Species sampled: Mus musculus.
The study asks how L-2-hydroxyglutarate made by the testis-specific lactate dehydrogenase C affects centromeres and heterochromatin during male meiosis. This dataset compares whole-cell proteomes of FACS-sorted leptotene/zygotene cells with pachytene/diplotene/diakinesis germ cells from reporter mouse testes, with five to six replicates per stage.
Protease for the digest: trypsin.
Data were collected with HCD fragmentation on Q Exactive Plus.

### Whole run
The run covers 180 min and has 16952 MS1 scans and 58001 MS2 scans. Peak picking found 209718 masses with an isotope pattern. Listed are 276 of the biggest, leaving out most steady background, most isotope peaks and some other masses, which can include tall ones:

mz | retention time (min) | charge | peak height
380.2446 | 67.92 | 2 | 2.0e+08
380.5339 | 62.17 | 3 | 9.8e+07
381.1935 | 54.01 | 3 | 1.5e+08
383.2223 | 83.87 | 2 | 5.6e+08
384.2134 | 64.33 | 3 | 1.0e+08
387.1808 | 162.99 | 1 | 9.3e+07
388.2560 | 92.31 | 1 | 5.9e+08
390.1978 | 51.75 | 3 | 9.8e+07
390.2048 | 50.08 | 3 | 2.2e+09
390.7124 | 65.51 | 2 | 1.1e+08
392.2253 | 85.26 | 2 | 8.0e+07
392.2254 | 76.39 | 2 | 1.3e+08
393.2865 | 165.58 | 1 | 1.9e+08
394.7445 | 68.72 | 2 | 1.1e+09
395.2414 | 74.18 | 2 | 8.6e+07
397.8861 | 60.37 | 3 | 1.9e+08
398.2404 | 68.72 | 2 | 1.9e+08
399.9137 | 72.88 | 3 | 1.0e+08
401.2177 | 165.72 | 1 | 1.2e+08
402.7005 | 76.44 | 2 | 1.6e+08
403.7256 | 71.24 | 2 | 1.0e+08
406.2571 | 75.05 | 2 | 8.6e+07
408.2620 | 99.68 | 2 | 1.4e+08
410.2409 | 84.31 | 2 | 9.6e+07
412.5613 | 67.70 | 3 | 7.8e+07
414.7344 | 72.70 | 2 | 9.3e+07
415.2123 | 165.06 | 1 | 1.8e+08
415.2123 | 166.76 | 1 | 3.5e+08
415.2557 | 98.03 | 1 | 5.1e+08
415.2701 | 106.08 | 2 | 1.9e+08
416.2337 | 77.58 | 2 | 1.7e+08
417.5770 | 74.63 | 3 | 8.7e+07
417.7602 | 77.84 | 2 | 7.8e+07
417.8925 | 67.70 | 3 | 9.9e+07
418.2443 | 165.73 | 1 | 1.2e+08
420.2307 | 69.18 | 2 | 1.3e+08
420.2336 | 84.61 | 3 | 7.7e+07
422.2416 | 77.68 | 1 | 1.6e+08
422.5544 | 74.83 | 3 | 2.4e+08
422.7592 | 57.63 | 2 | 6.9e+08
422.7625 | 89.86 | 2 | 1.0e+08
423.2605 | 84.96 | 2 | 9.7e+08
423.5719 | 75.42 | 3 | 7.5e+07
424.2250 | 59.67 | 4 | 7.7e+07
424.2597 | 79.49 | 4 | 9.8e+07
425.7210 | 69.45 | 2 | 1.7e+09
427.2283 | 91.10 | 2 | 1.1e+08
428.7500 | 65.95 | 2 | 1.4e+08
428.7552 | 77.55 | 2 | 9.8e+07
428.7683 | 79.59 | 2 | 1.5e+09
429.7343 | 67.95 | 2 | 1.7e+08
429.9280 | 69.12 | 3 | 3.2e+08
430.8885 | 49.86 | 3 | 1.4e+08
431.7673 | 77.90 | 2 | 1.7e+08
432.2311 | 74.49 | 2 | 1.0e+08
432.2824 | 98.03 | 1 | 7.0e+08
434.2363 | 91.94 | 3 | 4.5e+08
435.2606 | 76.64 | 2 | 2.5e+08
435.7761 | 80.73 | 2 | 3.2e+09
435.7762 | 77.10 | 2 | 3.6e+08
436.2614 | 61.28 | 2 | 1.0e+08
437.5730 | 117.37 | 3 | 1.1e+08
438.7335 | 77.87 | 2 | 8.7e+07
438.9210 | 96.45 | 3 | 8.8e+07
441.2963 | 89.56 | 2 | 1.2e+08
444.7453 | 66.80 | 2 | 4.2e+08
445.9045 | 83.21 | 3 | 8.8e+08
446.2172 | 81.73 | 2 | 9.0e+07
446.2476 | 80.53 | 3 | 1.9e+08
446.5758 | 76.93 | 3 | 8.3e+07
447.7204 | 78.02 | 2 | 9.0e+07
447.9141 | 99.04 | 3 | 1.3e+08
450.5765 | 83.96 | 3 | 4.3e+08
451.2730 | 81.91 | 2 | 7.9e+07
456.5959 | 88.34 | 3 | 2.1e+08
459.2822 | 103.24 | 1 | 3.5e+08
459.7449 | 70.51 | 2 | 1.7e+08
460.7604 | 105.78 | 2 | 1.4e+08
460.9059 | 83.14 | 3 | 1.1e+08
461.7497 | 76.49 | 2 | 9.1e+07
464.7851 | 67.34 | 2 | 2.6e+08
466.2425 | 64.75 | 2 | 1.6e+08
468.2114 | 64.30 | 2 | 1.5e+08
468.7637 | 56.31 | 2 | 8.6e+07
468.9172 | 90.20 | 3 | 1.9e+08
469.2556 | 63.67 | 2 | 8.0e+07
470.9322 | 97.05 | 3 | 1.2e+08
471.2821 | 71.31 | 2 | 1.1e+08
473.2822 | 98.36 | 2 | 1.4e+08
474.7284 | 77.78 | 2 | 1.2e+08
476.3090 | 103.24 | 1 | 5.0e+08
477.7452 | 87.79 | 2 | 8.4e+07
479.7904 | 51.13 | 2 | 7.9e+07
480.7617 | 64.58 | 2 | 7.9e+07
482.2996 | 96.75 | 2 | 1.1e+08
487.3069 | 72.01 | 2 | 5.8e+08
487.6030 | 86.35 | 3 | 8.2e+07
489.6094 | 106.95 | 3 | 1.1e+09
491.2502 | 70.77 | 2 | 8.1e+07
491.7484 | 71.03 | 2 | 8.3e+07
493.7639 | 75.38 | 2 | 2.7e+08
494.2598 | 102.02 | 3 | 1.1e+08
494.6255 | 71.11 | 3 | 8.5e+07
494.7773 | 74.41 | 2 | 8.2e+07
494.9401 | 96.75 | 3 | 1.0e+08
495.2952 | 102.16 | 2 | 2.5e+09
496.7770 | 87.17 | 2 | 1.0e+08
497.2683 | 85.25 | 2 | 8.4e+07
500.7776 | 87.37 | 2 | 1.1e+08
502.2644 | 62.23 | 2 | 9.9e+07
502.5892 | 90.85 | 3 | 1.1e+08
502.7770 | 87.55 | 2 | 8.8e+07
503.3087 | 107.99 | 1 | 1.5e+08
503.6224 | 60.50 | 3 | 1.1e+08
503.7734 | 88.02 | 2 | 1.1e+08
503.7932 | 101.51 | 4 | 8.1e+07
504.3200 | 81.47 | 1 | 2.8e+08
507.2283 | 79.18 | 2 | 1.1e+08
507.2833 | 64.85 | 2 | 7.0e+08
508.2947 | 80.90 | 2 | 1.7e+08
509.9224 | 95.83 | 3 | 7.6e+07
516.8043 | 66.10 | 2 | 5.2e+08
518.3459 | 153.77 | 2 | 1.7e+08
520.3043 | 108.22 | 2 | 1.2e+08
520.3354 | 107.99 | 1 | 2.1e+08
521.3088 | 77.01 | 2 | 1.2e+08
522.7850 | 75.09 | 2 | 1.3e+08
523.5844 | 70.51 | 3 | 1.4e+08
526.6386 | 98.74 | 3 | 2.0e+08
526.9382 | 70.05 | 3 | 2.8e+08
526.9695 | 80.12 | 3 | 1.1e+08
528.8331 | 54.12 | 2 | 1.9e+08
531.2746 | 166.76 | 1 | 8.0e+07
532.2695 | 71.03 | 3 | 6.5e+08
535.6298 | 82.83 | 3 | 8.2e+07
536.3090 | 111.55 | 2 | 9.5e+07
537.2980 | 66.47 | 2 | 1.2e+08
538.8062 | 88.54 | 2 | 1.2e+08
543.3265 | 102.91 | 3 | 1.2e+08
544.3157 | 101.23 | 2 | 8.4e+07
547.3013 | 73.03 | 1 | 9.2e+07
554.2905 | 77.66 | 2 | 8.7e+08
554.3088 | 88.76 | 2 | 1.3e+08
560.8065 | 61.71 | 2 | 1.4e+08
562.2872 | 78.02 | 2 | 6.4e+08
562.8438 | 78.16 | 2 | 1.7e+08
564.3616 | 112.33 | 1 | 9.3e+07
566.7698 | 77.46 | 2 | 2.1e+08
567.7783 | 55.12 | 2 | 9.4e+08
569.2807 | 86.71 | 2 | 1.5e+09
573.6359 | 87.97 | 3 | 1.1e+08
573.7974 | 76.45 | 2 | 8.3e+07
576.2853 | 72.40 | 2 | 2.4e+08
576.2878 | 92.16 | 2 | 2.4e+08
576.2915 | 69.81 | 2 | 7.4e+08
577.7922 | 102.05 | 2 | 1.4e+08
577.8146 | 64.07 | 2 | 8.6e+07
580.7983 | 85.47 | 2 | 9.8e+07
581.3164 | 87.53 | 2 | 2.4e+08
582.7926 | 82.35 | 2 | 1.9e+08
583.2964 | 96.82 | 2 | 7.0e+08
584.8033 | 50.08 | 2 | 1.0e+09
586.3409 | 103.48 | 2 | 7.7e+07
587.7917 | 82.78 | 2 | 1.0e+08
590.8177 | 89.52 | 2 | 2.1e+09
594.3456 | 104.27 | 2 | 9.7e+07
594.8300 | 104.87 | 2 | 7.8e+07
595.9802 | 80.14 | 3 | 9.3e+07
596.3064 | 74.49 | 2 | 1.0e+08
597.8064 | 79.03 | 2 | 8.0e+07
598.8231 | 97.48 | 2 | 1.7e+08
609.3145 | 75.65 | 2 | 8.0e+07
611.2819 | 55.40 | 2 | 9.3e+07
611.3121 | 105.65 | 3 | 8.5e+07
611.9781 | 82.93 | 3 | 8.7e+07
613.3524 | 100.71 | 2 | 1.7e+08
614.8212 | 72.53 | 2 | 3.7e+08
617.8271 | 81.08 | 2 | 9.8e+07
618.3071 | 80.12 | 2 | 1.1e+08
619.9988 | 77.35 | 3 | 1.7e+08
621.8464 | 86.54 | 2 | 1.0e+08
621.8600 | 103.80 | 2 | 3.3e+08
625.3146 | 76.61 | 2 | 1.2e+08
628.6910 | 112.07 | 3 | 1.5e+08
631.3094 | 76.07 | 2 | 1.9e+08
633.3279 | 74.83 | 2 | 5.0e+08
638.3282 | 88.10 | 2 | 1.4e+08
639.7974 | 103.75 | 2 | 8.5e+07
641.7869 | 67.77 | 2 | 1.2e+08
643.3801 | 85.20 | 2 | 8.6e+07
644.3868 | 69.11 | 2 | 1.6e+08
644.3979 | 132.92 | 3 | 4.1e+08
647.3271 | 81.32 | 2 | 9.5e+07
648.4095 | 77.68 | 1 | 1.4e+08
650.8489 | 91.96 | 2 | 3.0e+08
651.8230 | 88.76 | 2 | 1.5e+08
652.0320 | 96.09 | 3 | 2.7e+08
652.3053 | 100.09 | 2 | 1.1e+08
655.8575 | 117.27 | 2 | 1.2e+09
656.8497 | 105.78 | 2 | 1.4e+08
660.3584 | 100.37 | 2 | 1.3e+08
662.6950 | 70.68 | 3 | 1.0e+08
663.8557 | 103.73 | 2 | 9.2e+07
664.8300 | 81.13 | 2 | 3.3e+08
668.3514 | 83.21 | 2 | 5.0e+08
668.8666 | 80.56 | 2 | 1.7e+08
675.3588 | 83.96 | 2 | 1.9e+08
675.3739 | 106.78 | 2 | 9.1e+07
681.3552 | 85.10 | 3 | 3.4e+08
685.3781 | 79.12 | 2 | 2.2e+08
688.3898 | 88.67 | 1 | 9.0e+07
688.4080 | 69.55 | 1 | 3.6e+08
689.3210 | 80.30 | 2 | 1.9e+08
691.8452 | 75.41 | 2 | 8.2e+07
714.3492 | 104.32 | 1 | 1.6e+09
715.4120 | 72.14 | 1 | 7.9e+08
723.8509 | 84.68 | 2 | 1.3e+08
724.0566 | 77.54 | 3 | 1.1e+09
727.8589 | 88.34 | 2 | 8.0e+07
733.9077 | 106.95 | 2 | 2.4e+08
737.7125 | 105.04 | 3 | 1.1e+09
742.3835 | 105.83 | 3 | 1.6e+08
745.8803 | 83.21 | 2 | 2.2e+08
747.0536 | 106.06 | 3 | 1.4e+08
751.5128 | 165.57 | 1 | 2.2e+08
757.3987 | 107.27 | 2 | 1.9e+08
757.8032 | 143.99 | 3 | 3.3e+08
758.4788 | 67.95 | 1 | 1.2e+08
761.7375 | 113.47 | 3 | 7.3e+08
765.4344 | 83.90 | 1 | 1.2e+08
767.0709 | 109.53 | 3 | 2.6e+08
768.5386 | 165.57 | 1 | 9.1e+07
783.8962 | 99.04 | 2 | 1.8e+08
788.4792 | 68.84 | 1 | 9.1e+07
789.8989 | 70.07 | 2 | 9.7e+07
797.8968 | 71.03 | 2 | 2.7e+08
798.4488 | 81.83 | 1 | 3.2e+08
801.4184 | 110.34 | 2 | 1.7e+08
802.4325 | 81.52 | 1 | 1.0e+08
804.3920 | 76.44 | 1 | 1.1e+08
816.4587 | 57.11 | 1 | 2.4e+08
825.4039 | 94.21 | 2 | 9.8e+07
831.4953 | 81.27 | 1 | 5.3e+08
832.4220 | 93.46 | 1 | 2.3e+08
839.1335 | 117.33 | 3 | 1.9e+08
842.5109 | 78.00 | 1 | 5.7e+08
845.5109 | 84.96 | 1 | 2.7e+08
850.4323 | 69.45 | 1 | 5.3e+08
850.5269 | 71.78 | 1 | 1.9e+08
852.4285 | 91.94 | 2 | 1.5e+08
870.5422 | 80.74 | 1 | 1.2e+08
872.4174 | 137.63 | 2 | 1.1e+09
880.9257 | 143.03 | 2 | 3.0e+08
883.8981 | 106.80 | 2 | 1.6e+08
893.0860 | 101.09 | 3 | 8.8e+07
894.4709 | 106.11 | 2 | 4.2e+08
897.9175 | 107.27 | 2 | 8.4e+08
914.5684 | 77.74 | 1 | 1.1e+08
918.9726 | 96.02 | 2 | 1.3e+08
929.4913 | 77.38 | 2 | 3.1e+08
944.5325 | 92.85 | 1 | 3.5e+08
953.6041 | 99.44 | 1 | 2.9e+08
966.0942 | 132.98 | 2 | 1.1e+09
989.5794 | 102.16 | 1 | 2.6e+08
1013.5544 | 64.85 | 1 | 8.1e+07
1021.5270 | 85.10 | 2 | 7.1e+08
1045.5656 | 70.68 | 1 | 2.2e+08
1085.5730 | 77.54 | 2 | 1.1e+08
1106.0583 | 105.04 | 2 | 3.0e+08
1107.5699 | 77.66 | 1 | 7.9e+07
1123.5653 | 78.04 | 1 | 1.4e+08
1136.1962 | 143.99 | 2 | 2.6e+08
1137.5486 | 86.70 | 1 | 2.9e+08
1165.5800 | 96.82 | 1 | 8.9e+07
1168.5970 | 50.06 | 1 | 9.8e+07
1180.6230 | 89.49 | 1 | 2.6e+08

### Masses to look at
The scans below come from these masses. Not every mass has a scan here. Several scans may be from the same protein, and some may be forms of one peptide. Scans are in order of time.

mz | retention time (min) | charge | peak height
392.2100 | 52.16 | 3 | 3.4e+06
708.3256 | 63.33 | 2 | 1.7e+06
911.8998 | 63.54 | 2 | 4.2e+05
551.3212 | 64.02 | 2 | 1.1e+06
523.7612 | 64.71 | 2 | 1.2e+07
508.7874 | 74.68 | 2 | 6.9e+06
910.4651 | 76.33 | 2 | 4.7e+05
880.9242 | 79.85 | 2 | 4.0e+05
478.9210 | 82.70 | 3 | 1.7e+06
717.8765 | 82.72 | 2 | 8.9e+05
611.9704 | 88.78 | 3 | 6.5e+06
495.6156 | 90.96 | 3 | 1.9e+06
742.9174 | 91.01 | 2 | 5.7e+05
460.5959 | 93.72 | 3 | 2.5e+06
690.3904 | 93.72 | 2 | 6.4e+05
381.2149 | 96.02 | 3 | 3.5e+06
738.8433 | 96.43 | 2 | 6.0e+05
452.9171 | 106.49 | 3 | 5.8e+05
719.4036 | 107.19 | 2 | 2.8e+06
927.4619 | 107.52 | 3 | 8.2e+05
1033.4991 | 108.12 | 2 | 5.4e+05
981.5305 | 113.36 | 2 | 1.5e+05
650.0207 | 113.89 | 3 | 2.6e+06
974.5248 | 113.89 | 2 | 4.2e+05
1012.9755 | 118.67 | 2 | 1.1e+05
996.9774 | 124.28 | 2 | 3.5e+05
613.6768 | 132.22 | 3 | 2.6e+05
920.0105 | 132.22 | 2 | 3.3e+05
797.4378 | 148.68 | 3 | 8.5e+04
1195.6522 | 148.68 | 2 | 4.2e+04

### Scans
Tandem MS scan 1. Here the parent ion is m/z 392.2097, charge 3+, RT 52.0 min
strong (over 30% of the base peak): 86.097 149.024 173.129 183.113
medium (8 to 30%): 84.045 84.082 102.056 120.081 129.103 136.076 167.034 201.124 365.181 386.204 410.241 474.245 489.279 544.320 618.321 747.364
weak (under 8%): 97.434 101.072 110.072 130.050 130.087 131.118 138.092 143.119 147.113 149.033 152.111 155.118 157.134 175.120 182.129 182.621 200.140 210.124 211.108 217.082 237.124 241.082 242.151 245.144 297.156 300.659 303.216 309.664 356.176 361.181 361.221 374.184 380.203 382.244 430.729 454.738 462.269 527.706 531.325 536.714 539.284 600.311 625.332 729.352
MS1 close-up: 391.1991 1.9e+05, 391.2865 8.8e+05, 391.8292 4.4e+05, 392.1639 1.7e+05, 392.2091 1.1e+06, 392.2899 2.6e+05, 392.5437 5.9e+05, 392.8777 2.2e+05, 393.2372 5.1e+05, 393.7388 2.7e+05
Fragment annotation: 84.05 = Imm-E-H2O | 84.08 = Imm-K-NH3 | 86.10 = Imm-L/I | 101.07 = a1 | 102.06 = Imm-E | 129.10 = y1-H2O | 130.09 = y1-NH3 | 147.11 = y1 | 152.11 = y2 2+ | 200.14 = a2 | 210.12 = b2-H2O | 211.11 = b2-NH3 | 245.14 = y4 2+ | 297.16 = b3-H2O | 300.66 = y5-H2O 2+ | 303.22 = y2 | 309.66 = y5 2+ | 365.18 = y6-H2O 2+ | 374.18 = y6 2+ | 386.20 = p-H2O 3+ | 410.24 = b4-H2O | 430.73 = y7 2+ | 474.25 = y8 2+ | 489.28 = y4 | 539.28 = b5-H2O | 600.31 = y5-H2O | 618.32 = y5 | 729.35 = y6-H2O | 747.36 = y6
Putative IDs:
1. QVSIEEGERK - 0.99
Protein: Ras-related protein Rab-6A (Rab6a, P35279)

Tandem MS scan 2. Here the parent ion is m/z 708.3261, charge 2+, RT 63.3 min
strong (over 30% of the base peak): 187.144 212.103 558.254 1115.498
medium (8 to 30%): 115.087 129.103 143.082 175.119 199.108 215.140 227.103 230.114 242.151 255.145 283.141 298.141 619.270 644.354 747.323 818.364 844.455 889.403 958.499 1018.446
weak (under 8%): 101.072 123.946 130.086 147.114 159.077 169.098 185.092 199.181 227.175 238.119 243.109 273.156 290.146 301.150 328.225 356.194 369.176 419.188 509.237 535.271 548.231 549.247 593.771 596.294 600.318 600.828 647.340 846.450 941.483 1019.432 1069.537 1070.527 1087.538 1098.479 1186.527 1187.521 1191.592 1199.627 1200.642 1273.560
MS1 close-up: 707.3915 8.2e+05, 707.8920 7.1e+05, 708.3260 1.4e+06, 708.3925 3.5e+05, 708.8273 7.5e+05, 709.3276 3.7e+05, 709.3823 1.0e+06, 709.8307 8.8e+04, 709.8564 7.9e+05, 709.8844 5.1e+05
Fragment annotation: 101.07 = Imm-Q | 115.09 = a2 | 143.08 = b2 | 159.08 = AS internal | 169.10 = AP internal | 175.12 = y1 | 199.11 = PE-CO internal | 212.10 = b3-H2O | 227.10 = PE internal | 230.11 = b3 | 273.16 = a4 | 283.14 = b4-H2O | 290.15 = y2 | 298.14 = APE internal | 301.15 = b4 | 369.18 = APEA internal | 419.19 = y3 | 509.24 = b6-H2O | 548.23 = y4 | 549.25 = y10-H2O 2+ | 558.25 = y10 2+ | 593.77 = y11 2+ | 619.27 = y5 | 747.32 = y6 | 818.36 = y7 | 889.40 = y8 | 1018.45 = y9 | 1098.48 = y10-NH3 | 1115.50 = y10 | 1186.53 = y11 | 1187.52 = y11 isotope | 1273.56 = y12
Putative IDs:
1. AASAPEAAQAEEDR - 0.99
Protein: Tyrosyl-DNA phosphodiesterase 2 (Tdp2, Q9JJX7)

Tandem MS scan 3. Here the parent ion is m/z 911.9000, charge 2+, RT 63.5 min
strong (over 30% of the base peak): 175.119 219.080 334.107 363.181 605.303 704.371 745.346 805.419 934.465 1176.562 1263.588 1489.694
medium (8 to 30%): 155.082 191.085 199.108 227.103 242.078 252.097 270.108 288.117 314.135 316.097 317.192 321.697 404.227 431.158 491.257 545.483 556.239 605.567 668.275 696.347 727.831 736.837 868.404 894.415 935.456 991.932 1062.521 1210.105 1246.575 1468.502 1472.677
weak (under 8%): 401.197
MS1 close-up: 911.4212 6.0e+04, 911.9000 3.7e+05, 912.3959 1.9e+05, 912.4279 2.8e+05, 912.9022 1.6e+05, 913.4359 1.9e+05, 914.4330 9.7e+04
Fragment annotation: 155.08 = b2-CH4SO | 175.12 = y1 | 191.09 = a2 | 199.11 = PE-CO internal | 219.08 = b2 | 227.10 = PE internal | 270.11 = b3-CH4SO | 314.14 = PES internal | 316.10 = b3-H2O | 317.19 = y3 | 334.11 = b3 | 404.23 = y4 | 431.16 = b4 | 491.26 = y5 | 556.24 = PESNQ internal | 605.30 = y6 | 704.37 = y7 | 736.84 = y14-NH3 2+ | 745.35 = y14 2+ | 805.42 = y8 | 934.47 = y9 | 1062.52 = y10 | 1176.56 = y11 | 1246.58 = y12-NH3 | 1263.59 = y12 | 1472.68 = y14-NH3 | 1489.69 = y14
Putative IDs:
1. M(ox)ADPESNQETVNSSAAR - 0.99
Protein: E3 ubiquitin-protein ligase TRIP12 (Trip12, G5E870)

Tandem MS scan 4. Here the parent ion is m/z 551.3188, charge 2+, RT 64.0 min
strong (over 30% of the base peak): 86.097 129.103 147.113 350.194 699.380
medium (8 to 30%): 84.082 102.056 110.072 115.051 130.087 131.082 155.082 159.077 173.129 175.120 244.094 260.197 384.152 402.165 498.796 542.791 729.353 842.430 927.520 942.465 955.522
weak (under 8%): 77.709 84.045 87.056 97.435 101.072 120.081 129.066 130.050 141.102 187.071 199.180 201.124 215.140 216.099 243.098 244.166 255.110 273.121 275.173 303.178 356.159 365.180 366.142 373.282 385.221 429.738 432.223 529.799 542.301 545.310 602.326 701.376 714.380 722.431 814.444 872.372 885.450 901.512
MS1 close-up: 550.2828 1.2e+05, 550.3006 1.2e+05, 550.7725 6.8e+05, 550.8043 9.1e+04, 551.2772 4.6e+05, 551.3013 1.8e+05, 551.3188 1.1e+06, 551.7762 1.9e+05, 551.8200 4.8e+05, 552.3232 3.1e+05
Fragment annotation: 84.05 = Imm-E-H2O | 84.08 = Imm-K-NH3 | 86.10 = Imm-L/I | 87.06 = Imm-N | 102.06 = Imm-E | 129.10 = y1-H2O | 130.09 = y1-NH3 | 147.11 = y1 | 173.13 = a2 | 201.12 = b2 | 260.20 = y2 | 365.18 = b6 2+ | 373.28 = y3 | 729.35 = b6 | 814.44 = a7 | 842.43 = b7 | 901.51 = y7 | 955.52 = b8
Putative IDs:
1. TVNREELLK - 0.98
Protein: E3 ubiquitin-protein ligase TRIP12 (Trip12, G5E870)
Probably mixed in: SAGGEPGLEAGR, 2+, precursor 550.77. Ions: 159.08 = b2 | 175.12 = y1 | 216.10 = b3 | 273.12 = b4 | 303.18 = y3 | 402.17 = b5 | 432.22 = y4 | 602.33 = y6 | 699.38 = y7 | 885.45 = y9 | 942.47 = y10

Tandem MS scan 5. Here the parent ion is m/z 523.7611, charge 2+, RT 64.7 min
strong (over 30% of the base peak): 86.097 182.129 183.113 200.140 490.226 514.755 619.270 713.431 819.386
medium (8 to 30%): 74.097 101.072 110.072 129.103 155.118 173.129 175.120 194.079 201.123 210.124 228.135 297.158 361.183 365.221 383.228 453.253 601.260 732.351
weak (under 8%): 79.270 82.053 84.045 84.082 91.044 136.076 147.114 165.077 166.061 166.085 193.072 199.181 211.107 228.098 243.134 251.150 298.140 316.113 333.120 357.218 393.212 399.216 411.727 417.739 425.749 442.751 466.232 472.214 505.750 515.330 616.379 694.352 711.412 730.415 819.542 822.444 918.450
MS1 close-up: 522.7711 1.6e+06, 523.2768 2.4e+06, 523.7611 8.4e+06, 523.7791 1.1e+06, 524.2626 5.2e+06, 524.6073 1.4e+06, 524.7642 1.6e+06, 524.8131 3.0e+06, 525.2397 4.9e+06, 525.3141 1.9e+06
Compared with scan 1, the neutral mass is about 128.10 Da lighter. Moved by the same mass: scan 1's y2 to 175.12 (y1 here), y4 to 361.18 (y3 here), y5 to 490.23 (y4 here), y6 to 619.27 (y5 here).
Fragment annotation: 84.05 = Imm-E-H2O | 86.10 = Imm-L/I | 101.07 = a1 | 173.13 = SI-CO internal | 175.12 = y1 | 183.11 = SI-H2O internal | 200.14 = a2 | 201.12 = SI internal | 210.12 = b2-H2O | 211.11 = b2-NH3 | 228.14 = b2 | 243.13 = IE internal | 297.16 = b3-H2O | 298.14 = b3-NH3 | 316.11 = EEG internal | 361.18 = y3 | 472.21 = y4-H2O | 490.23 = y4 | 514.76 = p-H2O 2+ | 601.26 = y5-H2O | 619.27 = y5 | 732.35 = y6 | 819.39 = y7 | 918.45 = y8
Putative IDs:
1. QVSIEEGER - 0.99
Protein: Ras-related protein Rab-6A (Rab6a, P35279)

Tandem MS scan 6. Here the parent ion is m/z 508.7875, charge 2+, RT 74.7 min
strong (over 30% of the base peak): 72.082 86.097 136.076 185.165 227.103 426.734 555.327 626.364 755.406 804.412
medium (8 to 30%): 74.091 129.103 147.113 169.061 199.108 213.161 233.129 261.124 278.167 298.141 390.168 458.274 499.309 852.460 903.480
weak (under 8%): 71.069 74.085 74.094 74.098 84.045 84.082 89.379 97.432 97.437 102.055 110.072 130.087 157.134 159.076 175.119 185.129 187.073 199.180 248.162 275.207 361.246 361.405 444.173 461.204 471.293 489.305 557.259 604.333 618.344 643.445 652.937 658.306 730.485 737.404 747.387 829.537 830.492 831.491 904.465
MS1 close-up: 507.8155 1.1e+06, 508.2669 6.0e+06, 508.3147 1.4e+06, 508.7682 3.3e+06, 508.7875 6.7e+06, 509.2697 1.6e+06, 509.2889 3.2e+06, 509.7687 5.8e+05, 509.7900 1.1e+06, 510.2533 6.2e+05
Fragment annotation: 72.08 = Imm-V | 84.05 = Imm-E-H2O | 84.08 = Imm-K-NH3 | 86.10 = Imm-L/I | 102.06 = Imm-E | 129.10 = y1-H2O | 130.09 = y1-NH3 | 147.11 = y1 | 159.08 = GE-CO internal | 169.06 = GE-H2O internal | 185.17 = a2 | 187.07 = GE internal | 213.16 = b2 | 248.16 = y2 | 361.25 = y3 | 444.17 = GEEQ internal | 471.29 = y4-H2O | 489.31 = y4 | 618.34 = y5 | 747.39 = y6 | 804.41 = y7 | 903.48 = y8
Putative IDs:
1. LVGEEQLTK - 0.99
Protein: Ataxin-10 (Atxn10, P28658)

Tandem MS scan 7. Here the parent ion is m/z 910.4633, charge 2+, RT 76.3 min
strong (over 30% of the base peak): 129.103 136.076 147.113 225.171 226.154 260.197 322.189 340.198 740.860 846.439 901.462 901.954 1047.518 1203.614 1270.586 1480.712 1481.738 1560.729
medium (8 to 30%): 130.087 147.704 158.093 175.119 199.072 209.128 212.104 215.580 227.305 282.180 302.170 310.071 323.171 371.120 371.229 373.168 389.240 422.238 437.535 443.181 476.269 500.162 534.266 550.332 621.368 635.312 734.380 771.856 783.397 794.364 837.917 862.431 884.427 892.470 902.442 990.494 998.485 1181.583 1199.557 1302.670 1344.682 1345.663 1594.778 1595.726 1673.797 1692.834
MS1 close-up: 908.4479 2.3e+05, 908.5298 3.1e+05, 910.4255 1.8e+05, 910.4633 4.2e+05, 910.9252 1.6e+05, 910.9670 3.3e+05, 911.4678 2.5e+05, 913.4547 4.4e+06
Fragment annotation: 129.10 = y1-H2O | 130.09 = y1-NH3 | 136.08 = Imm-Y | 147.11 = y1 | 209.13 = b2-NH3 | 212.10 = PN internal | 226.15 = b2 | 260.20 = y2 | 282.18 = PLA internal | 322.19 = b3-H2O | 323.17 = b3-NH3 | 340.20 = b3 | 371.23 = y3-H2O | 389.24 = y3 | 422.24 = PNPL internal | 476.27 = y4 | 550.33 = b5 | 621.37 = b6 | 740.86 = y14 2+ | 771.86 = b15-H2O 2+ | 783.40 = y7 | 837.92 = y16-NH3 2+ | 884.43 = y8 | 901.46 = p-H2O 2+ | 901.95 = p-NH3 2+ | 998.49 = y9 | 1181.58 = b12 | 1199.56 = y11 | 1270.59 = y12 | 1480.71 = y14 | 1560.73 = b15 | 1594.78 = y15 | 1673.80 = b16
Putative IDs:
1. KPNPLANSNTSGYSELK - 0.80
2. PKNPLANSNTSGYSELK - 0.20
Protein: E3 ubiquitin-protein ligase TRIP12 (Trip12, G5E870), if the peptide is right

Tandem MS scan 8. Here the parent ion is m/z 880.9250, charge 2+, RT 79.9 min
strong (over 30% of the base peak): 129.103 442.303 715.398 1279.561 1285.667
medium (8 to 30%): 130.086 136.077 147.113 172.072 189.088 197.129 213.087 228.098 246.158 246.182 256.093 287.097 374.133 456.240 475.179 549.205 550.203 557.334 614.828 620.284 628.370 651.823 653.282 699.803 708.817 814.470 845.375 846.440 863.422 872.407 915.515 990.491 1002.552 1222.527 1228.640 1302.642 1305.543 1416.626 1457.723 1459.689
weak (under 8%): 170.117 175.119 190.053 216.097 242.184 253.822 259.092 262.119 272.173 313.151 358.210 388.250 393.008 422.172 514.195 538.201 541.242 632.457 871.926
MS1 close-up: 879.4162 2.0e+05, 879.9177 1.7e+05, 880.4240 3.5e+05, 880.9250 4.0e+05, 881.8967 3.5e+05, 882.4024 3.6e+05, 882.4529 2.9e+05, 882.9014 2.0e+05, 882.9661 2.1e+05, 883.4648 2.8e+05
Fragment annotation: 129.10 = y1-H2O | 130.09 = y1-NH3 | 147.11 = y1 | 172.07 = NG internal | 189.09 = b2 | 197.13 = PV internal | 213.09 = DP internal | 246.18 = y2 | 287.10 = NGD internal | 374.13 = SNGD internal | 442.30 = y4 | 475.18 = b5 | 514.20 = b6-H2O | 557.33 = y5 | 614.83 = y12 2+ | 628.37 = y6 | 715.40 = y7 | 814.47 = y8 | 915.52 = y9 | 1002.55 = y10 | 1228.64 = y12 | 1285.67 = y13 | 1457.72 = y15
Putative IDs:
1. TSNGDGPESTVSADPVVK via the M+1 peak - 0.99
Protein: WASH complex subunit 4 (Washc4, Q3UMB9)

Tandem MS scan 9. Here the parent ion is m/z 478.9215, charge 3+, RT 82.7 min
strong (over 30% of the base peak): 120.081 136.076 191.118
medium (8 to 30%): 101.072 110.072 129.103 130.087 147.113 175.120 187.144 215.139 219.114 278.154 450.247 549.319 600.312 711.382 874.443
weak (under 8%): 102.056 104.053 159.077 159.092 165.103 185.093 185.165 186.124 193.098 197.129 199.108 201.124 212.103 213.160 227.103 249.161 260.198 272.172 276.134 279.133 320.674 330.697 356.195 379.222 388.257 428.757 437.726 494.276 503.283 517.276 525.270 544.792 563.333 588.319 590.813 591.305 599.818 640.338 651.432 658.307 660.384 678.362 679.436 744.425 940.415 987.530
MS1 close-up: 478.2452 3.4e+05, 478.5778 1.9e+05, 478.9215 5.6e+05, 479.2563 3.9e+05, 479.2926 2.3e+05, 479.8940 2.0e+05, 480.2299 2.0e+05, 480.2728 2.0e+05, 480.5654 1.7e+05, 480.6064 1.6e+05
Fragment annotation: 101.07 = Imm-Q | 110.07 = Imm-H | 120.08 = Imm-F | 129.10 = y1-H2O | 130.09 = y1-NH3 | 136.08 = Imm-Y | 147.11 = y1 | 187.14 = TL-CO internal | 191.12 = a2 | 197.13 = TL-H2O internal | 215.14 = TL internal | 219.11 = b2 | 260.20 = y2 | 276.13 = FQ internal | 320.67 = y5 2+ | 356.20 = y6 2+ | 388.26 = y3 | 437.73 = y7 2+ | 503.28 = y4 | 544.79 = y9 2+ | 599.82 = y10-H2O 2+ | 600.31 = y10-NH3 2+ | 640.34 = y5 | 711.38 = y6 | 874.44 = y7 | 987.53 = y8
Putative IDs:
1. AFQTLYAHDQLK - 0.99
Protein: Type II inositol 1,4,5-trisphosphate 5-phosphatase (Inpp5b, Q8K337)

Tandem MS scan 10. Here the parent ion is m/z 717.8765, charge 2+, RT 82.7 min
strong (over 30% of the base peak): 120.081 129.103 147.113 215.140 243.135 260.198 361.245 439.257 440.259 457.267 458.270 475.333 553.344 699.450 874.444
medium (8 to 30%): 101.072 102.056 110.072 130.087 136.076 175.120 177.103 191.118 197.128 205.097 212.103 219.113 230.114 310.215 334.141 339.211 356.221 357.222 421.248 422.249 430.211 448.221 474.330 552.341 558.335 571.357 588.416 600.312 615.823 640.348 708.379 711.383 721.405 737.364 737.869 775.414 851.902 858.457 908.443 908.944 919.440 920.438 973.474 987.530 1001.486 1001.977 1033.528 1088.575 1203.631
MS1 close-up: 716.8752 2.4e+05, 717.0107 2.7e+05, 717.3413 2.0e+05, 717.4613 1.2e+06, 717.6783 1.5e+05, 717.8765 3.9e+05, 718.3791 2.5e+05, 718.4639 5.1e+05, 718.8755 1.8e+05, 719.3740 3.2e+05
The same neutral mass as scan 9, at another charge and at about the same time. Shared peaks include scan 9's b2, y1, y2, y5, y6, y7 and y8.
Fragment annotation: 101.07 = Imm-Q | 110.07 = Imm-H | 120.08 = Imm-F | 129.10 = y1-H2O | 130.09 = y1-NH3 | 136.08 = Imm-Y | 147.11 = y1 | 191.12 = a2 | 219.11 = b2 | 260.20 = y2 | 430.21 = b4-H2O | 448.22 = b4 | 600.31 = y10-NH3 2+ | 640.35 = y5 | 711.38 = y6 | 874.44 = y7 | 987.53 = y8 | 1088.58 = y9
Putative IDs:
1. AFQTLYAHDQLK - 0.99
Protein: Type II inositol 1,4,5-trisphosphate 5-phosphatase (Inpp5b, Q8K337)

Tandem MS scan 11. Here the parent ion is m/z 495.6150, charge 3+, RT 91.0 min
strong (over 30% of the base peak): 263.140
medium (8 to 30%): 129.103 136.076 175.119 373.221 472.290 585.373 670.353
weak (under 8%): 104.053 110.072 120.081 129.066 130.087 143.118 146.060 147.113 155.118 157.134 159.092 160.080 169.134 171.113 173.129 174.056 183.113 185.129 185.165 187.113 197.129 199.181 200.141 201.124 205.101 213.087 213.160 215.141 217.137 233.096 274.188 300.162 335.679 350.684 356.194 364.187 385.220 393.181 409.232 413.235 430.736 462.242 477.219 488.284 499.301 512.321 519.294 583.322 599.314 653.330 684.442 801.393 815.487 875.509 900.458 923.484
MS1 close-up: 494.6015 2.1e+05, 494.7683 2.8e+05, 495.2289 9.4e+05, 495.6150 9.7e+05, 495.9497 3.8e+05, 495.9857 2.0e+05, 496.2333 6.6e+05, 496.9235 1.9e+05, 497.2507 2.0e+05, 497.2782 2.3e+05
Fragment annotation: 104.05 = Imm-M | 175.12 = y1 | 187.11 = y3 2+ | 300.16 = b5 2+ | 335.68 = b6 2+ | 356.19 = y3-NH3 | 373.22 = y3 | 472.29 = y4 | 585.37 = y5 | 599.31 = b5 | 653.33 = b6-NH3 | 670.35 = b6 | 684.44 = y6 | 801.39 = b7 | 815.49 = y7 | 900.46 = b8
Putative IDs:
1. KDNIQAMVIVPTR - 0.99
Protein: Probable ATP-dependent RNA helicase DDX6 (Ddx6, P54823)

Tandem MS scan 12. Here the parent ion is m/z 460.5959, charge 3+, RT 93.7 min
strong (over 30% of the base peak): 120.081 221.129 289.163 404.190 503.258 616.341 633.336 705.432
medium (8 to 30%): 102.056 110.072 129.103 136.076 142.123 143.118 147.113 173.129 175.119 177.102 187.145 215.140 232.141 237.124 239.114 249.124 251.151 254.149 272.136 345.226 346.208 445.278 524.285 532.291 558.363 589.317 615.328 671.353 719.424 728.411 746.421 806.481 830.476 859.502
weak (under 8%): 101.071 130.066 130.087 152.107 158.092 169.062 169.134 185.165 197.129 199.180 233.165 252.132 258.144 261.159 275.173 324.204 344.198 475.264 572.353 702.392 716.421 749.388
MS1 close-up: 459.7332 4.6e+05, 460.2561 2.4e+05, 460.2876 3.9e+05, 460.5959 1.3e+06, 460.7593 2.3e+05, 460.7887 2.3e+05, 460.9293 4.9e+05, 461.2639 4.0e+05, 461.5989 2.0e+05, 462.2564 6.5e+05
Fragment annotation: 102.06 = a1 | 110.07 = Imm-H | 158.09 = y1-NH3 | 169.06 = b2-H2O | 175.12 = y1 | 187.15 = TL-CO internal | 197.13 = TL-H2O internal | 215.14 = TL internal | 239.11 = HT internal | 251.15 = IH internal | 252.13 = y4 2+ | 272.14 = y2-NH3 | 289.16 = y2 | 404.19 = y3 | 475.26 = y8-H2O 2+ | 503.26 = y4 | 532.29 = b5-H2O | 616.34 = y5 | 633.34 = b6-H2O | 746.42 = b7-H2O | 830.48 = y7 | 859.50 = b8-H2O
Putative IDs:
1. EGIIHTLIVDNR - 0.99
Protein: Fas apoptotic inhibitory molecule 1 (Faim, Q9WUD8)

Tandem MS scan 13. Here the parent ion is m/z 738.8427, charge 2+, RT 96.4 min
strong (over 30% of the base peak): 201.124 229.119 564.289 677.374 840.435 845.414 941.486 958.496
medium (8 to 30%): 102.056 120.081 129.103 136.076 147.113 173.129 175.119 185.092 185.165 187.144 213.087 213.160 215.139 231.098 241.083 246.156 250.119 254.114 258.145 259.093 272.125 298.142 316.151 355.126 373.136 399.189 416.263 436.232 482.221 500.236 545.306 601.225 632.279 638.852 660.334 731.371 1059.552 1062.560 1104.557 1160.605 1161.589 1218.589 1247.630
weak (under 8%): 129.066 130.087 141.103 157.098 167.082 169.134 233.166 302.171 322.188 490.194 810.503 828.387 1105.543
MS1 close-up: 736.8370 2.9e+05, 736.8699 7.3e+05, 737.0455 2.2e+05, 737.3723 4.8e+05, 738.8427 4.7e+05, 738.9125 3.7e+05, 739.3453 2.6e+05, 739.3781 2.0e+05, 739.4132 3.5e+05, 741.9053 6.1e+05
Fragment annotation: 102.06 = a1 | 120.08 = Imm-F | 136.08 = Imm-Y | 175.12 = y1 | 231.10 = a2 | 241.08 = b2-H2O | 259.09 = b2 | 322.19 = y2 | 355.13 = b3-H2O | 373.14 = b3 | 436.23 = y3 | 564.29 = y4 | 677.37 = y5 | 840.44 = y6 | 941.49 = y7 | 1104.56 = y8 | 1218.59 = y9
Putative IDs:
1. EENYTYIQNFR - 0.99
Protein: Type II inositol 1,4,5-trisphosphate 5-phosphatase (Inpp5b, Q8K337)

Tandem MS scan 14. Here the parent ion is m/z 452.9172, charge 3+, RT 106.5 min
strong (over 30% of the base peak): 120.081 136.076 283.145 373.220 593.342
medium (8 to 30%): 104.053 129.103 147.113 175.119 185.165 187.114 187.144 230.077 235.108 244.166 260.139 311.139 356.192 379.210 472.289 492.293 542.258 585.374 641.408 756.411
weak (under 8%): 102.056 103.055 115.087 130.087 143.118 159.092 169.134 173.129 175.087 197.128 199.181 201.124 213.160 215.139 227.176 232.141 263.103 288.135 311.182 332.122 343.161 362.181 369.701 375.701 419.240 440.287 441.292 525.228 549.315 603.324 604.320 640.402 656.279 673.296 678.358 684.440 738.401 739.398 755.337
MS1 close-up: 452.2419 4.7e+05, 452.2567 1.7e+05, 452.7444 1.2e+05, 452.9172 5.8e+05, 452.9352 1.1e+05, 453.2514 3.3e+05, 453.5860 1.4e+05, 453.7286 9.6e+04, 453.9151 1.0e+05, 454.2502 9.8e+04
Compared with scan 11, the neutral mass is about 128.09 Da lighter. Shared peaks include that scan's y1, y3, y3 2+, y4, y5 and y6. Shifted by that mass: that scan's b6 to 542.26 (b5 here), b7 to 673.30 (b6 here).
Fragment annotation: 104.05 = Imm-M | 175.12 = y1 | 187.11 = y3 2+ | 230.08 = b2 | 343.16 = b3 | 356.19 = y3-NH3 | 373.22 = y3 | 472.29 = y4 | 525.23 = b5-NH3 | 542.26 = b5 | 585.37 = y5 | 673.30 = b6 | 684.44 = y6 | 755.34 = b7-NH3
Putative IDs:
1. DNIQAMVIVPTR - 0.99
Protein: Probable ATP-dependent RNA helicase DDX6 (Ddx6, P54823)

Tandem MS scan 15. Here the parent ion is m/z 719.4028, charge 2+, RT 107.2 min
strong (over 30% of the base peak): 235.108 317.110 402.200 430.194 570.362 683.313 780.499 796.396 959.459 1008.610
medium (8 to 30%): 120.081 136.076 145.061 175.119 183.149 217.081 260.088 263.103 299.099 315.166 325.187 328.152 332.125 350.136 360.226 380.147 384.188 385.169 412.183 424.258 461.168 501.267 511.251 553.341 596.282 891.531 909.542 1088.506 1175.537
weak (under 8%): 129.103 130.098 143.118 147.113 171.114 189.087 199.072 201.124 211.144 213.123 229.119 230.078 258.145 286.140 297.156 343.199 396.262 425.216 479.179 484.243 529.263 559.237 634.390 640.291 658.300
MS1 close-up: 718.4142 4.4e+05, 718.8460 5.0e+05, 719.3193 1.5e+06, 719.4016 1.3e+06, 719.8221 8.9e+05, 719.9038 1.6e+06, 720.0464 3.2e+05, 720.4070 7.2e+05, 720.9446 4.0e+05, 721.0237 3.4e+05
Fragment annotation: 129.10 = y1-H2O | 143.12 = GI-CO internal | 145.06 = b2 | 147.11 = y1 | 171.11 = GI internal | 183.15 = PI-CO internal | 201.12 = VE-CO internal | 211.14 = PI internal | 229.12 = VE internal | 230.08 = GDG internal | 260.09 = b3 | 286.14 = DGI internal | 299.10 = b4-H2O | 317.11 = b4 | 325.19 = PLN internal | 343.20 = y3-NH3 | 360.23 = y3 | 402.20 = a5 | 412.18 = b5-H2O | 424.26 = PLNV internal | 430.19 = b5 | 501.27 = a6 | 511.25 = b6-H2O | 529.26 = b6 | 553.34 = y5-NH3 | 570.36 = y5 | 634.39 = PIPLNV internal | 640.29 = b7-H2O | 658.30 = b7 | 780.50 = y7 | 891.53 = y8-H2O | 909.54 = y8 | 1008.61 = y9
Putative IDs:
1. SGDGIVEPIPLNVK - 0.99
Protein: G patch domain-containing protein 11 (Gpatch11, Q3UFS4)

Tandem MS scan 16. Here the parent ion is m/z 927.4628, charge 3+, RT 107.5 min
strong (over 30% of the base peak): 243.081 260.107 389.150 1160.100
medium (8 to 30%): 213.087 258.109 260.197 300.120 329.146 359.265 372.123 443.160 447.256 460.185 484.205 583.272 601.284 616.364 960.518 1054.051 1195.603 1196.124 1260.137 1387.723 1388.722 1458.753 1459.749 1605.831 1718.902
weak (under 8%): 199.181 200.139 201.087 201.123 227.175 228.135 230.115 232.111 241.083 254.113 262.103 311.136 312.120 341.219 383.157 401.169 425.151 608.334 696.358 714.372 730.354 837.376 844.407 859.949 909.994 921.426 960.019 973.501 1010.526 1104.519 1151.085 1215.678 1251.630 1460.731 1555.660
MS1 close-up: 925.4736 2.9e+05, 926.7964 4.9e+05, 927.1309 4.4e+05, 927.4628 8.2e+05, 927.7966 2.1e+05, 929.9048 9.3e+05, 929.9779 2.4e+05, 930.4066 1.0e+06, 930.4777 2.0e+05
Fragment annotation: 200.14 = NL-CO internal | 201.09 = EA internal | 201.12 = TV internal | 213.09 = PD internal | 228.14 = NL internal | 230.12 = QE-CO internal | 232.11 = a2 | 243.08 = b2-NH3 | 258.11 = QE internal | 260.11 = b2 | 260.20 = y2 | 300.12 = PDS internal | 311.14 = QEA-H2O internal | 329.15 = QEA internal | 359.27 = y3 | 372.12 = b3-NH3 | 389.15 = b3 | 401.17 = PDST internal | 443.16 = b4-NH3 | 460.19 = b4 | 601.28 = PDSTTV internal | 608.33 = y10 2+ | 616.36 = y5 | 714.37 = y6-NH3 | 859.95 = y15 2+ | 960.02 = y17 2+ | 960.52 = y17 2+ isotope | 1010.53 = y18 2+ | 1054.05 = y19 2+ | 1151.09 = y21-H2O 2+ | 1160.10 = y21 2+ | 1195.60 = y22 2+ | 1215.68 = y10 | 1251.63 = y23-NH3 2+ | 1260.14 = y23 2+ | 1387.72 = y12 | 1388.72 = y12 isotope | 1458.75 = y13 | 1459.75 = y13 isotope | 1605.83 = y14 | 1718.90 = y15
Putative IDs:
1. MQEAPDSTTVIFAGDTNLRDQEVIK via the M+2 peak - 0.99
Protein: Tyrosyl-DNA phosphodiesterase 2 (Tdp2, Q9JJX7)

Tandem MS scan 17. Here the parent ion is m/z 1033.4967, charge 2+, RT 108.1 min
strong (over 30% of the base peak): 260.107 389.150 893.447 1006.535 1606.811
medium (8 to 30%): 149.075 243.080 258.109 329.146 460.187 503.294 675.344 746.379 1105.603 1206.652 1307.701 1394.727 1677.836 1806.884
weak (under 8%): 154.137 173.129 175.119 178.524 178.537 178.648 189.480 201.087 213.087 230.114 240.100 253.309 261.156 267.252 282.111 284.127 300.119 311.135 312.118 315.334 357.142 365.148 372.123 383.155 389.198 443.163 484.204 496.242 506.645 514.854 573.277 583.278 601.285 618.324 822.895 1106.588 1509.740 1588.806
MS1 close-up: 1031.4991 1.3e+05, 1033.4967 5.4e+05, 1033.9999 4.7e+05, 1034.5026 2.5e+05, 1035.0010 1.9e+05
Fragment annotation: 175.12 = y1 | 201.09 = EA internal | 213.09 = PD internal | 230.11 = QE-CO internal | 240.10 = QE-H2O internal | 243.08 = b2-NH3 | 258.11 = QE internal | 260.11 = b2 | 282.11 = PDS-H2O internal | 284.13 = APD internal | 300.12 = PDS internal | 311.14 = QEA-H2O internal | 329.15 = QEA internal | 372.12 = b3-NH3 | 389.15 = b3 | 443.16 = b4-NH3 | 460.19 = b4 | 503.29 = y4 | 601.29 = PDSTTV internal | 618.32 = y5 | 675.34 = y6 | 746.38 = y7 | 893.45 = y8 | 1006.54 = y9 | 1105.60 = y10 | 1206.65 = y11 | 1307.70 = y12 | 1394.73 = y13 | 1588.81 = y15-H2O | 1606.81 = y15 | 1677.84 = y16 | 1806.88 = y17
Putative IDs:
1. MQEAPDSTTVIFAGDTNLR - 0.99
Protein: Tyrosyl-DNA phosphodiesterase 2 (Tdp2, Q9JJX7)

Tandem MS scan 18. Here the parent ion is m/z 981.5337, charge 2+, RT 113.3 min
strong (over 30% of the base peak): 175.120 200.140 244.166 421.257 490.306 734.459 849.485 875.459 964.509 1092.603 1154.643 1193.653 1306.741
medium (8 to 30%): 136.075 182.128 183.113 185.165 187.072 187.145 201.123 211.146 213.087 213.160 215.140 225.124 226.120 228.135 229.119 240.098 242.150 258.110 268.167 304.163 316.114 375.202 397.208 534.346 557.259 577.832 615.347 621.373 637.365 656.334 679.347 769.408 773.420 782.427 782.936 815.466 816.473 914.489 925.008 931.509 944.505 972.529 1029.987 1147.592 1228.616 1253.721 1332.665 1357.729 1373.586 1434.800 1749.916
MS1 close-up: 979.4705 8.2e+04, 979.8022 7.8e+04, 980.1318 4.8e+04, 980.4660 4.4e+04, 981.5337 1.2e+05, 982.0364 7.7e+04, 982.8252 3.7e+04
Relative to scan 6, this peptide measures about 945.49 Da heavier. Recurring here: scan 6's b2. Moved by the same mass: scan 6's y1 to 1092.60 (y9 here), y2 to 1193.65 (y10 here), y3 to 1306.74 (y11 here), y4 to 1434.80 (y12 here), y7 to 1749.92 (y15 here).
Fragment annotation: 175.12 = y1 | 183.11 = IS-H2O internal | 185.17 = a2 | 187.07 = GE internal | 187.15 = LT-CO internal | 201.12 = IS internal | 213.16 = b2 | 215.14 = LT internal | 229.12 = DI internal | 240.10 = EQ-H2O internal | 242.15 = QL internal | 258.11 = EQ internal | 316.11 = GEE internal | 421.26 = y3 | 534.35 = y4 | 621.37 = y5 | 656.33 = b6 | 734.46 = y6 | 769.41 = b7 | 773.42 = y13-H2O 2+ | 782.43 = y13 2+ | 782.94 = y13 2+ isotope | 849.49 = y7 | 875.46 = y15 2+ | 964.51 = y8 | 972.53 = p-H2O 2+ | 1092.60 = y9 | 1193.65 = y10 | 1228.62 = b11 | 1306.74 = y11 | 1434.80 = y12 | 1749.92 = y15
Putative IDs:
1. LVGEEQLTKDDISIFVR - 0.99
Protein: Ataxin-10 (Atxn10, P28658)

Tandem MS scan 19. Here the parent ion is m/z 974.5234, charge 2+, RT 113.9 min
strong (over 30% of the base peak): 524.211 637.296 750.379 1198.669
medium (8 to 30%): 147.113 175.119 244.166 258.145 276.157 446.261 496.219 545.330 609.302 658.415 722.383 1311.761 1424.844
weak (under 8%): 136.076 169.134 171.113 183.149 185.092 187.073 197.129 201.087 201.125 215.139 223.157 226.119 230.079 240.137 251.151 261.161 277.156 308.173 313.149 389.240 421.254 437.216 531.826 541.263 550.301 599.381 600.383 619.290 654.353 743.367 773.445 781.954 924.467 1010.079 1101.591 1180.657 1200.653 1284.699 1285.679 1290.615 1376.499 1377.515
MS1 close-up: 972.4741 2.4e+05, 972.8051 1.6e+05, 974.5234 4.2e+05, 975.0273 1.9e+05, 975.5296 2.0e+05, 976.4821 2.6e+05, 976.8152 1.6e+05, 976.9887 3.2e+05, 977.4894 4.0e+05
Fragment annotation: 147.11 = y1 | 171.11 = GL internal | 187.07 = EG internal | 201.09 = b2 | 201.13 = SL internal | 223.16 = HL-CO internal | 226.12 = PQ internal | 251.15 = HL internal | 258.15 = y2-H2O | 276.16 = y2 | 308.17 = GHL internal | 313.15 = PQS internal | 389.24 = y3 | 421.25 = GHLI internal | 437.22 = EGHL internal | 446.26 = y4 | 496.22 = a5 | 524.21 = b5 | 541.26 = PQSLD internal | 545.33 = y5 | 609.30 = a6 | 619.29 = b6-H2O | 637.30 = b6 | 658.42 = y6 | 722.38 = a7 | 750.38 = b7 | 773.45 = y7 | 1180.66 = y11-H2O | 1198.67 = y11 | 1311.76 = y12 | 1424.84 = y13
Putative IDs:
1. AEEGHLIPQSLDLVGLEK - 0.99
Protein: Tyrosyl-DNA phosphodiesterase 2 (Tdp2, Q9JJX7)

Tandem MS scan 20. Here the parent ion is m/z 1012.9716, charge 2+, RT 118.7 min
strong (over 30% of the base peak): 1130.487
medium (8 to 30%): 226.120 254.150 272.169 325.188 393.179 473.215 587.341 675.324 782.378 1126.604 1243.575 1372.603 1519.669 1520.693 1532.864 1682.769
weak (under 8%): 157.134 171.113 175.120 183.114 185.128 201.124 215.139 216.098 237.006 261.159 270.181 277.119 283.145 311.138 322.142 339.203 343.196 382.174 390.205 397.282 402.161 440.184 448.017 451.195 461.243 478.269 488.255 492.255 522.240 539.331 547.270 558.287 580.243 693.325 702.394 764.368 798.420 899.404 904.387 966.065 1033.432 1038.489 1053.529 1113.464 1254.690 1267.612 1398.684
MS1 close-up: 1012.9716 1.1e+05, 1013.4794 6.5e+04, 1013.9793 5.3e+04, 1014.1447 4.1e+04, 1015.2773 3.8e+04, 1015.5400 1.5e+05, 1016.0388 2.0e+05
Fragment annotation: 157.13 = a2 | 175.12 = y1 | 183.11 = LS-H2O internal | 185.13 = b2 | 201.12 = LS internal | 254.15 = b3-H2O | 272.17 = y2 | 277.12 = FE internal | 283.15 = YF-CO internal | 311.14 = YF internal | 322.14 = SAY internal | 325.19 = b4-H2O | 343.20 = b4 | 382.17 = AYF internal | 390.21 = FEL internal | 440.18 = YFE internal | 473.22 = y3-NH3 | 488.26 = b5-H2O | 547.27 = y4 | 675.32 = y5 | 764.37 = b7-H2O | 782.38 = b7 | 904.39 = y7 | 1033.43 = y8 | 1113.46 = y9-NH3 | 1130.49 = y9 | 1243.58 = y10 | 1372.60 = y11 | 1519.67 = y12 | 1682.77 = y13
Putative IDs:
1. ALSAYFELPENDQGW(diox)PR - 0.90
Protein: Tyrosyl-DNA phosphodiesterase 2 (Tdp2, Q9JJX7)

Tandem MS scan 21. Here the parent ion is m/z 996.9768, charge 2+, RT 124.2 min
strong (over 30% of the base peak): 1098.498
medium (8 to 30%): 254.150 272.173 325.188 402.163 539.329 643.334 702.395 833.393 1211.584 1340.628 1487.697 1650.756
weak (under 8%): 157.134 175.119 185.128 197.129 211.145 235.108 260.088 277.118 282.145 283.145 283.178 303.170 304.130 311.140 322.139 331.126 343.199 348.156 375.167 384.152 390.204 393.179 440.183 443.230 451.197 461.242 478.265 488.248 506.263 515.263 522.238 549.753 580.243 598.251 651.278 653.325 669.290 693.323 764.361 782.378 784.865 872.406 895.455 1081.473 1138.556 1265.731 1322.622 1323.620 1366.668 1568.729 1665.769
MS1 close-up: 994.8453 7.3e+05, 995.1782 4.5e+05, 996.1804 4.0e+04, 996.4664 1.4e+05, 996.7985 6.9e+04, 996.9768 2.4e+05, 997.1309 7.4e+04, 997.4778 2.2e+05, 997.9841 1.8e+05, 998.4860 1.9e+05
Relative to scan 20, this peptide measures about 31.99 Da lighter. The peaks in common include scan 20's b2, b4, b7, y1 and y2. Shifted by that mass: scan 20's y5 to 643.33, y7 to 872.41, y9 to 1098.50, y10 to 1211.58, y11 to 1340.63.
Fragment annotation: 157.13 = a2 | 175.12 = y1 | 185.13 = b2 | 211.15 = LP internal | 235.11 = AY internal | 254.15 = b3-H2O | 272.17 = y2 | 277.12 = FE internal | 283.15 = YF-CO internal | 304.13 = SAY-H2O internal | 311.14 = YF internal | 322.14 = SAY internal | 325.19 = b4-H2O | 343.20 = b4 | 390.20 = FEL internal | 440.18 = YFE internal | 478.27 = a5 | 488.25 = b5-H2O | 506.26 = b5 | 549.75 = y9 2+ | 643.33 = y5 | 653.33 = b6 | 764.36 = b7-H2O | 782.38 = b7 | 872.41 = y7 | 895.46 = b8 | 1081.47 = y9-NH3 | 1098.50 = y9 | 1211.58 = y10 | 1322.62 = y11-H2O | 1323.62 = y11-H2O isotope | 1340.63 = y11 | 1487.70 = y12 | 1650.76 = y13
Putative IDs:
1. ALSAYFELPENDQGWPR - 0.99
Protein: Tyrosyl-DNA phosphodiesterase 2 (Tdp2, Q9JJX7)

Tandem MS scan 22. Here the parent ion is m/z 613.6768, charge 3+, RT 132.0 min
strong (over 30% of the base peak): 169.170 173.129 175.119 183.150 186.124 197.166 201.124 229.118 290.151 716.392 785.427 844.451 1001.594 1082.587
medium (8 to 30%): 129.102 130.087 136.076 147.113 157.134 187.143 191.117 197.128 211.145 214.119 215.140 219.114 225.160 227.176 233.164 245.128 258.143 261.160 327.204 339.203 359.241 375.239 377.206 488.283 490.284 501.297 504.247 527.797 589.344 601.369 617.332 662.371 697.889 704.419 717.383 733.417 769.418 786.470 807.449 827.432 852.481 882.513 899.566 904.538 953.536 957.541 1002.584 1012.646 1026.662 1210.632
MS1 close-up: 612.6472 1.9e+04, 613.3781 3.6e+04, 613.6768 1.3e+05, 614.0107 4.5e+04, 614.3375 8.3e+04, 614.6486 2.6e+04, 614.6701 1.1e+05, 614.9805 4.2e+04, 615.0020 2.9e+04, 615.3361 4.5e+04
Fragment annotation: 173.13 = a2 | 175.12 = y1 | 201.12 = b2 | 258.14 = b3 | 339.20 = PIQ internal | 359.24 = y3 | 488.28 = y4 | 527.80 = y9 2+ | 601.37 = y5 | 617.33 = b6 | 716.39 = y6 | 785.43 = b8 | 827.43 = y7-NH3 | 844.45 = y7 | 957.54 = y8
Putative IDs:
1. LSGIM(ox)VPAPIQDLEALR - 0.99
Protein: Ataxin-10 (Atxn10, P28658)

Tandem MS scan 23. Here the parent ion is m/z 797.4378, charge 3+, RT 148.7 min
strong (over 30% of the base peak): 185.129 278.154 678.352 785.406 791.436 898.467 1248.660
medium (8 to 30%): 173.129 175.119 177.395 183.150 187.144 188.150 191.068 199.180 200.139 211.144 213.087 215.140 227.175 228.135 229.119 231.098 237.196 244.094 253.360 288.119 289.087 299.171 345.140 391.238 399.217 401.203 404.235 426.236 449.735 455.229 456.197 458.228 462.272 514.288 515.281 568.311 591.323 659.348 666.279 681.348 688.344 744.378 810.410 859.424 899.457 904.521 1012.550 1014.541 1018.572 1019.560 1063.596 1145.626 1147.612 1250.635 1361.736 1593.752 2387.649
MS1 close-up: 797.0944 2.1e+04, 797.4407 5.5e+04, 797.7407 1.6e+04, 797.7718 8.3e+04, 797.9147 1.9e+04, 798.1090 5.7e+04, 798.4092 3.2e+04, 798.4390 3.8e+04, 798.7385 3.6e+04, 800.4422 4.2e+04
Fragment annotation: 185.13 = b2 | 187.14 = TI-CO internal | 199.18 = II-CO internal | 200.14 = NL-CO internal | 213.09 = TE-H2O internal | 215.14 = TI internal | 227.18 = II internal | 228.14 = NL internal | 231.10 = TE internal | 244.09 = EN internal | 278.15 = y2 | 288.12 = SEA internal | 299.17 = b3 | 345.14 = TEN internal | 391.24 = y3 | 401.20 = ISEA internal | 455.23 = b5-H2O | 458.23 = ITEN internal | 462.27 = y4 | 568.31 = b6-H2O | 591.32 = y5 | 678.35 = y6 | 744.38 = b8 | 791.44 = y7 | 898.47 = b10-H2O | 899.46 = b10-NH3 | 904.52 = y8 | 1012.55 = b11-NH3 | 1018.57 = y9 | 1147.61 = y10 | 1248.66 = y11 | 1361.74 = y12
Putative IDs:
1. IANSSLGTATIITENLISEALMK - 0.99
Protein: Rab11 family-interacting protein 1 (Rab11fip1, Q9D620)

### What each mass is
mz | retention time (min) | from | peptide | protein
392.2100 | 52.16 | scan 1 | QVSIEEGERK | Rab6a
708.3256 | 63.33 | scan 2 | AASAPEAAQAEEDR | Tdp2
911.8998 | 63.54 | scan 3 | M(ox)ADPESNQETVNSSAAR | Trip12
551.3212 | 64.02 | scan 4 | TVNREELLK | Trip12
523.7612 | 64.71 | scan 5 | QVSIEEGER | Rab6a
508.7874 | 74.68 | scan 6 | LVGEEQLTK | Atxn10
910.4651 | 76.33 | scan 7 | KPNPLANSNTSGYSELK (uncertain) | Trip12, if the peptide is right
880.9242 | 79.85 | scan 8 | TSNGDGPESTVSADPVVK via the M+1 peak | Washc4
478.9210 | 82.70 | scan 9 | AFQTLYAHDQLK | Inpp5b
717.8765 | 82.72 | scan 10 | AFQTLYAHDQLK | Inpp5b
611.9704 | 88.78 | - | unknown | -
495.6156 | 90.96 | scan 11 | KDNIQAMVIVPTR | Ddx6
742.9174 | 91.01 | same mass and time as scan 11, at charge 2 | KDNIQAMVIVPTR | Ddx6
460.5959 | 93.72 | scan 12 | EGIIHTLIVDNR | Faim
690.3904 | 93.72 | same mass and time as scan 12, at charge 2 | EGIIHTLIVDNR | Faim
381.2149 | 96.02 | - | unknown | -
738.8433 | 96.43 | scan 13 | EENYTYIQNFR | Inpp5b
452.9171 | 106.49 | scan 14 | DNIQAMVIVPTR | Ddx6
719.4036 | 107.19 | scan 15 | SGDGIVEPIPLNVK | Gpatch11
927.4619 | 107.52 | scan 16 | MQEAPDSTTVIFAGDTNLRDQEVIK via the M+2 peak | Tdp2
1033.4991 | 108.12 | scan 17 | MQEAPDSTTVIFAGDTNLR | Tdp2
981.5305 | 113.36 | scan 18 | LVGEEQLTKDDISIFVR | Atxn10
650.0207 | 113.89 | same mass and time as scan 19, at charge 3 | AEEGHLIPQSLDLVGLEK | Tdp2
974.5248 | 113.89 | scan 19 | AEEGHLIPQSLDLVGLEK | Tdp2
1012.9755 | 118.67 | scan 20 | ALSAYFELPENDQGW(diox)PR | Tdp2
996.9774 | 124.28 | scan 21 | ALSAYFELPENDQGWPR | Tdp2
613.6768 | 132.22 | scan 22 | LSGIM(ox)VPAPIQDLEALR | Atxn10
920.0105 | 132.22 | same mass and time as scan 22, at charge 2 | LSGIM(ox)VPAPIQDLEALR | Atxn10
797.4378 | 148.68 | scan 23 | IANSSLGTATIITENLISEALMK | Rab11fip1
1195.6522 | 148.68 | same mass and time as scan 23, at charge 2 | IANSSLGTATIITENLISEALMK | Rab11fip1

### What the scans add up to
- Scans 1 and 5: 2 peptides of Ras-related protein Rab-6A (Rab6a, P35279). These scans cover residues 135-144 of its 208 residues.
- Scans 2, 16, 17, 19, 20 and 21: 5 peptides of Tyrosyl-DNA phosphodiesterase 2 (Tdp2, Q9JJX7). These scans cover residues 19-32, 68-84, 258-282 and 332-349 of its 370 residues.
- Scans 3 and 4: 2 peptides of E3 ubiquitin-protein ligase TRIP12 (Trip12, G5E870). These scans cover residues 356-372 and 1625-1633 of its 2025 residues. Scan 7 may belong here too.
- Scans 6, 18 and 22: 3 peptides of Ataxin-10 (Atxn10, P28658). These scans cover residues 11-27 and 254-270 of its 475 residues.
- Scans 9, 10 and 13: 2 peptides of Type II inositol 1,4,5-trisphosphate 5-phosphatase (Inpp5b, Q8K337). These scans cover residues 336-346 and 548-559 of its 993 residues.
- Scans 11 and 14: 2 peptides of Probable ATP-dependent RNA helicase DDX6 (Ddx6, P54823). These scans cover residues 162-174 of its 483 residues.